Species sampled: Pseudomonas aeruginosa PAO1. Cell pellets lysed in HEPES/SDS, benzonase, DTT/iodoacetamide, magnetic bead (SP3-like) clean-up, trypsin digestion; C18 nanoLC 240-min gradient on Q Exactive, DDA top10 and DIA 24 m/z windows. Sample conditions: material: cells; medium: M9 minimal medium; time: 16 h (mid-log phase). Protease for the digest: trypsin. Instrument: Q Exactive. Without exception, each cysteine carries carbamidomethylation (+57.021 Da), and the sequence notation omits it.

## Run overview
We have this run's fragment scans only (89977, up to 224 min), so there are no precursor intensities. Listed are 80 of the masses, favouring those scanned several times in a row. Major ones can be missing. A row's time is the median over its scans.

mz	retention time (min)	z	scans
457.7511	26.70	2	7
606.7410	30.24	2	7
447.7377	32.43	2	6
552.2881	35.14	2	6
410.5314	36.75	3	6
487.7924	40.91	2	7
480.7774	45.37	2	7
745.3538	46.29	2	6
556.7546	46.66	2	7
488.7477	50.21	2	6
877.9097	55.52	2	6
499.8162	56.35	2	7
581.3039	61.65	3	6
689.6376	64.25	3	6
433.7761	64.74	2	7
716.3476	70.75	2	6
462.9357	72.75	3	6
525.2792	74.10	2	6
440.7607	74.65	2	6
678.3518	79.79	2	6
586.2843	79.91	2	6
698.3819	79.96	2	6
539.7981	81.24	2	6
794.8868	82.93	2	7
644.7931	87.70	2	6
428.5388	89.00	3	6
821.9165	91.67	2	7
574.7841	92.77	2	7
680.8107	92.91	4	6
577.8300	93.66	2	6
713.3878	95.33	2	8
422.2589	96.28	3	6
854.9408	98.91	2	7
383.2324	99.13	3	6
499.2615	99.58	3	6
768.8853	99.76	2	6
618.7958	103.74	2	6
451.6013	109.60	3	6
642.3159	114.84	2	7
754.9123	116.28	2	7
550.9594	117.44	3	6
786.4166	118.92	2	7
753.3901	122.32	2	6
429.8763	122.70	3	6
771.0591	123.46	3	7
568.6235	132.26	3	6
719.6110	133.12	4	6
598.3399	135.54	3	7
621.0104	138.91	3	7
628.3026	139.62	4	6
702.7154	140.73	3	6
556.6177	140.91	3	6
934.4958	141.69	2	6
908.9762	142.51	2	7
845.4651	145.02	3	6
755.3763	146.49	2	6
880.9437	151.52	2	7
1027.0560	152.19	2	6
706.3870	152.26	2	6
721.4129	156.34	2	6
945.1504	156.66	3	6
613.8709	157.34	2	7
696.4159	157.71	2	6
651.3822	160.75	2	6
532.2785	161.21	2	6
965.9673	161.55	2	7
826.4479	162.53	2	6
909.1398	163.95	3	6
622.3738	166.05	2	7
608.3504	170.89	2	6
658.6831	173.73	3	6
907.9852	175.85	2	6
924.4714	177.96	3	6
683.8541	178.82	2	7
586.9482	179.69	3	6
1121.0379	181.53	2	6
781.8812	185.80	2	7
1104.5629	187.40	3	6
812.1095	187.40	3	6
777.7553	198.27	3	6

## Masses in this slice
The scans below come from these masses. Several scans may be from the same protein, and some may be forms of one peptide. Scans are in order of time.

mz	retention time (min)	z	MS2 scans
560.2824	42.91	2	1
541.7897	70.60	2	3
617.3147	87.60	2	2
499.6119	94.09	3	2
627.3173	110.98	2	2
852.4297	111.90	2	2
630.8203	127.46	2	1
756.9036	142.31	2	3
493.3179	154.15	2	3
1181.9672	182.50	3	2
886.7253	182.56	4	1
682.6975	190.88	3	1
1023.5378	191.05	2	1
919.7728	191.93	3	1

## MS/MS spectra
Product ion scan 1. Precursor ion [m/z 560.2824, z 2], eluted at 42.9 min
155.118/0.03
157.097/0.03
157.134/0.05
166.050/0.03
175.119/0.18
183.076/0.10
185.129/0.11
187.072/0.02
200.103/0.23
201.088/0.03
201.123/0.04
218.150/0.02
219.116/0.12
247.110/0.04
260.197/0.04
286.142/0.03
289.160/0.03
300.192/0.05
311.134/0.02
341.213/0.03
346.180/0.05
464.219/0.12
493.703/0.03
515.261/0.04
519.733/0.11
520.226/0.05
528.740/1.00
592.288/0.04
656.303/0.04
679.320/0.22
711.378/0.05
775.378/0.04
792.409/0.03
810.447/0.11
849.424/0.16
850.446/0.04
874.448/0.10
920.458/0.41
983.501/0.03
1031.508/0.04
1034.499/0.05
Ranking:
* AQAGISSMQAR	0.99
Protein: Mechanosensitive channel MscK (PA5022, Q9HUE7)
Annotation: 175.119 y1, 592.288 y5, 679.320 y6, 792.409 y7, 849.424 y8, 920.458 y9, 200.103 b2, 775.378 y7-NH3, 183.076 b2-NH3, 311.134 b4-NH3

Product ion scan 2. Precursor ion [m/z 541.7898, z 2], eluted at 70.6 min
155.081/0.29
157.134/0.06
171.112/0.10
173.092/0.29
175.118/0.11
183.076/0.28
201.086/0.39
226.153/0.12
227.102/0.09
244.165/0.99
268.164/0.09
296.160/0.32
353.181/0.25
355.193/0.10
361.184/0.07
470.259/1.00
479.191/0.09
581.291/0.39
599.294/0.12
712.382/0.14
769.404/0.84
Ranking:
* EALGLEPEPK	0.99
Protein: Prepilin leader peptidase/N-methyltransferase (ALP65_01045, A0A3M5DZA2)
Annotation: 244.165 y2, 470.259 y4, 599.294 y5, 712.382 y6, 769.404 y7, 201.086 b2, 226.153 y2-H2O, 355.193 y3-H2O, 581.291 y5-H2O, 183.076 b2-H2O, 296.160 b3-H2O, 353.181 b4-H2O, 173.092 a2, 171.112 internal-LG, 227.102 internal-EP

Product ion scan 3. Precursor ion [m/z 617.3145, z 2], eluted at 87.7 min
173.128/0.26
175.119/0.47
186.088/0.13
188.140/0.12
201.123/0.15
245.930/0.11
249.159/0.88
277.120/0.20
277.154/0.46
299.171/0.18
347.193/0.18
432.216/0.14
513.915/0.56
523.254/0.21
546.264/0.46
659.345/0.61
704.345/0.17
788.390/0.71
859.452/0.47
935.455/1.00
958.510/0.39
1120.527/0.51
Ranking:
* LGQFELNQER	0.99
Protein: Mechanosensitive channel MscK (PA5022, Q9HUE7)
Annotation: 175.119 y1, 432.216 y3, 546.264 y4, 659.345 y5, 788.390 y6, 935.455 y7, 1120.527 y9, 299.171 b3, 523.254 y8-H2O++, 186.088 internal-GQ, 277.120 internal-FE

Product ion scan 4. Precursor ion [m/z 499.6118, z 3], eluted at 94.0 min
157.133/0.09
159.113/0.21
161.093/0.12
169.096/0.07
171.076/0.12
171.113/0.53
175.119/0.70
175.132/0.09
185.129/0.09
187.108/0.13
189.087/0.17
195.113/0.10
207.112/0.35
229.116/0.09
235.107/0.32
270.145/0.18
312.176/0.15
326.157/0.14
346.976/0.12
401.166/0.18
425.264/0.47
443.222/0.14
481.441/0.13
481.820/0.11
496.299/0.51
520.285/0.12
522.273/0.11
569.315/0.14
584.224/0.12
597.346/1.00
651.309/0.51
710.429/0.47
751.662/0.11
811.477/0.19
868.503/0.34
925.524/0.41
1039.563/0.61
Ranking:
* GLTSVNGGTLTALHR	0.99
Protein: Uncharacterized protein (PA1913, Q9I2J1)
Annotation: 175.119 y1, 312.176 y2, 425.264 y3, 496.299 y4, 597.346 y5, 710.429 y6, 811.477 y7, 868.503 y8, 925.524 y9, 1039.563 y10, 520.285 y10++, 171.113 b2, 157.133 internal-AL-CO, 159.113 internal-SV-CO, 161.093 internal-TS-CO, 169.096 internal-SV-H2O, 171.076 internal-TS-H2O, 185.129 internal-AL, 187.108 internal-SV, 189.087 internal-TS

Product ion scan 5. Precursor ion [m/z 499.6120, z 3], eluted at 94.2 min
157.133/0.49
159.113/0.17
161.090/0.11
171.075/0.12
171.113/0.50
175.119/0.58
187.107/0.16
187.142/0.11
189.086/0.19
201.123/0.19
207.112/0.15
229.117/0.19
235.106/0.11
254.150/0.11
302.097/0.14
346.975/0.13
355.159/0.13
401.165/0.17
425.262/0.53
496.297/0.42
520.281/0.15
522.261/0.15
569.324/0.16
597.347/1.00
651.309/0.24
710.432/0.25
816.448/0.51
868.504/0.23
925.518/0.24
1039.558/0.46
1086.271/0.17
The same precursor as scan 4 and at about the same time. Recurring here: that scan's y3, y4, y5, y6, y8, y9, y10 and y10++.
Ranking:
* GLTSVNGGTLTALHR	0.99
Protein: Uncharacterized protein (PA1913, Q9I2J1)
Annotation: 175.119 y1, 425.262 y3, 496.297 y4, 597.347 y5, 710.432 y6, 868.504 y8, 925.518 y9, 1039.558 y10, 520.281 y10++, 171.113 b2, 254.150 b3-H2O, 159.113 internal-SV-CO, 161.090 internal-TS-CO, 171.075 internal-TS-H2O, 187.107 internal-SV, 189.086 internal-TS

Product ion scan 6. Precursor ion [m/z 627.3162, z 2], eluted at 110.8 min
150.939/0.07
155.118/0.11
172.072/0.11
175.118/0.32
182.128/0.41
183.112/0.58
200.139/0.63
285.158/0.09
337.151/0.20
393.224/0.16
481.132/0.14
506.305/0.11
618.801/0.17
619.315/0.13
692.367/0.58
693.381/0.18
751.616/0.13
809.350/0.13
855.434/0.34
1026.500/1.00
Ranking:
* QVGNYGEIFAR	0.99
Protein: Prepilin leader peptidase/N-methyltransferase (ALP65_01045, A0A3M5DZA2)
Annotation: 175.118 y1, 393.224 y3, 506.305 y4, 692.367 y6, 855.434 y7, 1026.500 y9, 285.158 b3, 200.139 a2, 618.801 precursor-NH3++, 172.072 internal-GN

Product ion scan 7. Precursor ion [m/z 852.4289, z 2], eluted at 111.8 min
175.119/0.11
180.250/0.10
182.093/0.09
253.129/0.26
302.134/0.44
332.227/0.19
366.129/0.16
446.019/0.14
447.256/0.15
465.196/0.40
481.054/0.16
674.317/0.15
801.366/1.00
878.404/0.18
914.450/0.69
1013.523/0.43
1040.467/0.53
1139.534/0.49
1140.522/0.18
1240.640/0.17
Ranking:
* QATYNLVLPNSACPR	0.90
Protein: Prepilin leader peptidase/N-methyltransferase (ALP65_01045, A0A3M5DZA2)
Annotation: 175.119 y1, 801.366 y7, 914.450 y8, 1013.523 y9, 1240.640 y11, 182.093 b2-H2O, 674.317 b6-NH3

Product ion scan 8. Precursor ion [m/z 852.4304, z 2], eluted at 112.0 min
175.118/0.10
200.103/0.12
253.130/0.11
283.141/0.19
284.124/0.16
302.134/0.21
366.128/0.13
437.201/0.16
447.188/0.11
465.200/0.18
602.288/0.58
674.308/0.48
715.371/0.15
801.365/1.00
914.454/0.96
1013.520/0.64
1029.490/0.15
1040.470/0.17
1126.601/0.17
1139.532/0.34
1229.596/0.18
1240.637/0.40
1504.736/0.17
The same precursor as scan 7 and at about the same time. Recurring here: scan 7's y1, y7, y8, y9 and y11.
Ranking:
* QATYNLVLPNSACPR	0.99
Protein: Prepilin leader peptidase/N-methyltransferase (ALP65_01045, A0A3M5DZA2)
Annotation: 175.118 y1, 801.365 y7, 914.454 y8, 1013.520 y9, 1126.601 y10, 1240.637 y11, 1504.736 y13, 200.103 b2, 283.141 b3-H2O, 284.124 b3-NH3, 447.188 b4-NH3, 674.308 b6-NH3

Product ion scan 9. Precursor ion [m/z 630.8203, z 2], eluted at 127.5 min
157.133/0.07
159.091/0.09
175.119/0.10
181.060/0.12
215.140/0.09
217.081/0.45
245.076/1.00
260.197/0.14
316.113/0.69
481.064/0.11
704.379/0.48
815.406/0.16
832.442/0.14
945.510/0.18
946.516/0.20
Ranking:
* DEALQSLEDLK	0.99
Protein: Mechanosensitive channel MscK (PA5022, Q9HUE7)
Annotation: 260.197 y2, 704.379 y6, 832.442 y7, 945.510 y8, 245.076 b2, 316.113 b3, 815.406 y7-NH3, 217.081 a2, 946.516 y8 13C

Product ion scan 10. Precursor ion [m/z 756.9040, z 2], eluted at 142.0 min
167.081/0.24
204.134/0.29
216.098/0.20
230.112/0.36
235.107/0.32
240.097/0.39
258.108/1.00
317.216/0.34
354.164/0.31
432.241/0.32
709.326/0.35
Ranking:
* QELAGNNLLQDLGK	0.90
Protein: Mechanosensitive channel MscK (PA5022, Q9HUE7)
Annotation: 204.134 y2, 317.216 y3, 432.241 y4, 258.108 b2, 240.097 b2-H2O, 354.164 b3-NH3, 709.326 b7-H2O, 230.112 a2

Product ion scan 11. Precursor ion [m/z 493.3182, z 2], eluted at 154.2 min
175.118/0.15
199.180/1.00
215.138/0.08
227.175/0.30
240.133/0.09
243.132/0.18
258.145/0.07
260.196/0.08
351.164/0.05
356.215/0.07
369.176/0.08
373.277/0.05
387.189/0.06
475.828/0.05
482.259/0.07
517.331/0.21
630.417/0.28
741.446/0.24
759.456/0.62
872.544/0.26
Ranking:
* ILEIGSLLK	0.99
Protein: Mechanosensitive channel MscK (PA5022, Q9HUE7)
Annotation: 260.196 y2, 373.277 y3, 517.331 y5, 630.417 y6, 759.456 y7, 872.544 y8, 227.175 b2, 356.215 b3, 741.446 y7-H2O, 199.180 a2, 215.138 internal-LE-CO, 240.133 internal-IGS-H2O, 243.132 internal-LE, 258.145 internal-IGS, 387.189 internal-EIGS

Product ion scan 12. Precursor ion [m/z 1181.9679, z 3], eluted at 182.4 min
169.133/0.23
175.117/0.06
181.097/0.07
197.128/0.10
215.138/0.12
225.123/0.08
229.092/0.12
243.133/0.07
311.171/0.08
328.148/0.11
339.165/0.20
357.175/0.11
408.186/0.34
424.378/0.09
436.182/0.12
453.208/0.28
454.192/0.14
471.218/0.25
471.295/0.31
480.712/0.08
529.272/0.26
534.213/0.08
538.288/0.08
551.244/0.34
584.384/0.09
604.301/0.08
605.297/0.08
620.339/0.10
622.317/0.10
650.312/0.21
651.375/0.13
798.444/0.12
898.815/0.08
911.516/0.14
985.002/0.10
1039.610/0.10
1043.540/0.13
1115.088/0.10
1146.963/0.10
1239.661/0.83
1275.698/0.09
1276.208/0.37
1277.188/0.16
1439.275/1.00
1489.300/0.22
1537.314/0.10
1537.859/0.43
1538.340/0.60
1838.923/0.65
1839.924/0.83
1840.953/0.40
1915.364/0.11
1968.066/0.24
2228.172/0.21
Ranking:
* ELNNPVPTEPLLFIKPGSCVVPVSGGLSLPQER	0.90
Protein: Fumarylacetoacetase-like C-terminal domain-containing protein (PA0318, Q9I6H3)
Annotation: 175.117 y1, 529.272 y4, 1043.540 y10, 1239.661 y12, 620.339 y12++, 1838.923 y18, 1275.698 y24++, 1439.275 y27++, 1537.314 y29++, 243.133 b2, 357.175 b3, 471.218 b4, 225.123 b2-H2O, 339.165 b3-H2O, 453.208 b4-H2O, 454.192 b4-NH3, 551.244 b5-NH3, 650.312 b6-NH3, 215.138 a2, 169.133 internal-PV-CO, 197.128 internal-PV, 229.092 internal-NN, 311.171 internal-NPV, 328.148 internal-PTE, 471.295 internal-PLLF, 1839.924 y18 13C

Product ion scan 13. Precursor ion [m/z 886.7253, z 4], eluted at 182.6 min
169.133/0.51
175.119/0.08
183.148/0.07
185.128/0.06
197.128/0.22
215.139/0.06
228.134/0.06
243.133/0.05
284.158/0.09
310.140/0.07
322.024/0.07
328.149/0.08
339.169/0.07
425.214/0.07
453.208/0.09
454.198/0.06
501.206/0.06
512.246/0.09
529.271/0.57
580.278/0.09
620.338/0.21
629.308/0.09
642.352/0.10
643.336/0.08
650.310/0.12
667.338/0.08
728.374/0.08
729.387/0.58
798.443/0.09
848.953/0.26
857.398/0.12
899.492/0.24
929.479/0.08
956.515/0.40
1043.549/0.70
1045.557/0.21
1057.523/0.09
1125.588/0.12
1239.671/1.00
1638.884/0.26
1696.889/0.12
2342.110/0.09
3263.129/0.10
The same neutral mass as scan 12, in a different charge state and at about the same time. Recurring here: that scan's b2, y1, y4, y10, y12 and y12++.
Ranking:
* ELNNPVPTEPLLFIKPGSCVVPVSGGLSLPQER	0.90
Protein: Fumarylacetoacetase-like C-terminal domain-containing protein (PA0318, Q9I6H3)
Annotation: 175.119 y1, 529.271 y4, 642.352 y5, 729.387 y6, 899.492 y8, 956.515 y9, 1043.549 y10, 1239.671 y12, 620.338 y12++, 243.133 b2, 667.338 b6, 512.246 y4-NH3, 1125.588 y11-NH3, 339.169 b3-H2O, 453.208 b4-H2O, 454.198 b4-NH3, 650.310 b6-NH3, 215.139 a2, 169.133 internal-PV-CO, 197.128 internal-PV, 228.134 internal-LN, 284.158 internal-PVS, 310.140 internal-PTE-H2O, 328.149 internal-PTE, 425.214 internal-NNPV

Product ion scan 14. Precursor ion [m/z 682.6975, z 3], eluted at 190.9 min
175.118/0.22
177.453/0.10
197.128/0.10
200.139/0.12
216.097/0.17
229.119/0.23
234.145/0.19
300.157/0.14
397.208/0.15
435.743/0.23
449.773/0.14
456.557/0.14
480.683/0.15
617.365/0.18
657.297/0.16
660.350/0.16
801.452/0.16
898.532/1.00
Ranking:
* EEVLDAISGYAPALDLTLR	0.60
Protein: Fumarylacetoacetase-like C-terminal domain-containing protein (PA0318, Q9I6H3), if the peptide is right
Annotation: 175.118 y1, 617.365 y5, 898.532 y8, 449.773 y8++, 657.297 b6, 229.119 internal-EV, 397.208 internal-PALD

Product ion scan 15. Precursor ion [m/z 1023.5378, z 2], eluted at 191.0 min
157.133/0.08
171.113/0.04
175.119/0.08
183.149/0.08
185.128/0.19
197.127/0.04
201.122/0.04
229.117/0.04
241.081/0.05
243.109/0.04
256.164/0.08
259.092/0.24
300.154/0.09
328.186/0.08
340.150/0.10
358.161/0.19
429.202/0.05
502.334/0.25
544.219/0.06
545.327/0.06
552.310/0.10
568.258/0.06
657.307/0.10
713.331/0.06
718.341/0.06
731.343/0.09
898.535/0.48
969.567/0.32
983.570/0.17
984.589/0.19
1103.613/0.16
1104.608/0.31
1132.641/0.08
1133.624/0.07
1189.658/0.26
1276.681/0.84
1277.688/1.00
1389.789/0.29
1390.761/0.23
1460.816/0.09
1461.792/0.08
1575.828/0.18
Ranking:
* EEVLDAISGYAPALDLTLR	0.99
Protein: Fumarylacetoacetase-like C-terminal domain-containing protein (PA0318, Q9I6H3)
Annotation: 175.119 y1, 502.334 y4, 898.535 y8, 969.567 y9, 1132.641 y10, 1189.658 y11, 1276.681 y12, 1389.789 y13, 1460.816 y14, 1575.828 y15, 259.092 b2, 358.161 b3, 657.307 b6, 241.081 b2-H2O, 340.150 b3-H2O, 568.258 b5-H2O, 157.133 internal-AI-CO, 185.128 internal-AI, 201.122 internal-IS, 229.117 internal-EV, 300.154 internal-LDA, 328.186 internal-VLD, 1277.688 y12 13C

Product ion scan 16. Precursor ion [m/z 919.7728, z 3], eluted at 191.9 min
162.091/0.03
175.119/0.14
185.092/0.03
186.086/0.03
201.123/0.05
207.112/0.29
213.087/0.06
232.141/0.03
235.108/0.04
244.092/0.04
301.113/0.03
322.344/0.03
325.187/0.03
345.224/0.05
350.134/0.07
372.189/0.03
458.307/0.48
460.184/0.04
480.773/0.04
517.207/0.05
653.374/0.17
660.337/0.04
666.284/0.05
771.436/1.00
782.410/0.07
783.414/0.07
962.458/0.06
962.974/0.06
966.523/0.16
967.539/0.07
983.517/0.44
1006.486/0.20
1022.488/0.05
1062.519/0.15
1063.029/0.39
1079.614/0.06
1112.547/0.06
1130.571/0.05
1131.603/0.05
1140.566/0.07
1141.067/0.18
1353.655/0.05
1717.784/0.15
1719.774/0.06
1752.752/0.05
Ranking:
* SFDGAGVLSPFVNADQFPDPTDIGIR + a sodium ion in place of a proton (+21.982 Da) (site open)	0.40
Protein: Fumarylacetoacetase-like C-terminal domain-containing protein (PA0318, Q9I6H3), if the peptide is right
Annotation: 175.119 y1, 345.224 y3, 458.307 y4, 771.436 y7, 983.517 y9, 962.458 y17++, 1062.519 y19++, 1140.566 y21++, 235.108 b2, 350.134 b3, 460.184 b5-H2O, 517.207 b6-H2O, 207.112 a2, 185.092 internal-SP, 186.086 internal-NA, 201.123 internal-LS, 213.087 internal-PD, 244.092 internal-DGA, 301.113 internal-DGAG, 666.284 internal-PFVNAD(+21.98)

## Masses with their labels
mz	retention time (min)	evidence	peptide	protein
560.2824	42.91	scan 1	AQAGISSMQAR	Mechanosensitive channel MscK (Q9HUE7)
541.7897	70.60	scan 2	EALGLEPEPK	Prepilin leader peptidase/N-methyltransferase (A0A3M5DZA2)
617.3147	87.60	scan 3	LGQFELNQER	Mechanosensitive channel MscK (Q9HUE7)
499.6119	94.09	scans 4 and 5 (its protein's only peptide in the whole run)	GLTSVNGGTLTALHR	Uncharacterized protein (Q9I2J1) (rests on one peptide)
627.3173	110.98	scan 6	QVGNYGEIFAR	Prepilin leader peptidase/N-methyltransferase (A0A3M5DZA2)
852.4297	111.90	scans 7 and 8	QATYNLVLPNSACPR	Prepilin leader peptidase/N-methyltransferase (A0A3M5DZA2)
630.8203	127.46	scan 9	DEALQSLEDLK	Mechanosensitive channel MscK (Q9HUE7)
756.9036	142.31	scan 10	QELAGNNLLQDLGK	Mechanosensitive channel MscK (Q9HUE7)
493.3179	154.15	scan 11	ILEIGSLLK	Mechanosensitive channel MscK (Q9HUE7)
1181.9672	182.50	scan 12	ELNNPVPTEPLLFIKPGSCVVPVSGGLSLPQER	Fumarylacetoacetase-like C-terminal domain-containing protein (Q9I6H3)
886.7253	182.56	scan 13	ELNNPVPTEPLLFIKPGSCVVPVSGGLSLPQER	Fumarylacetoacetase-like C-terminal domain-containing protein (Q9I6H3)
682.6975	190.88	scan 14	EEVLDAISGYAPALDLTLR (uncertain)	Fumarylacetoacetase-like C-terminal domain-containing protein (Q9I6H3), if the peptide is right
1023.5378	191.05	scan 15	EEVLDAISGYAPALDLTLR	Fumarylacetoacetase-like C-terminal domain-containing protein (Q9I6H3)
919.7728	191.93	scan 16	SFDGAGVLSPFVNADQFPDPTDIGIR plus a sodium ion in place of a proton (+21.982 Da), site not determined (only a guess)	Fumarylacetoacetase-like C-terminal domain-containing protein (Q9I6H3), if the peptide is right

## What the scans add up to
- Scans 1, 3, 9, 10 and 11: 5 peptides of Mechanosensitive channel MscK (PA5022, Q9HUE7). These scans cover residues 69-79, 154-173, 206-219 and 359-368 of its 1118 residues.
- Scans 2, 6, 7 and 8: 3 peptides of Prepilin leader peptidase/N-methyltransferase (ALP65_01045, A0A3M5DZA2). These scans cover residues 50-74 and 371-381 of its 411 residues.
- Scans 12, 13 and 15: 2 peptides of Fumarylacetoacetase-like C-terminal domain-containing protein (PA0318, Q9I6H3). These scans cover residues 33-65 and 89-107 of its 221 residues. Scans 14 and 16 may belong here too.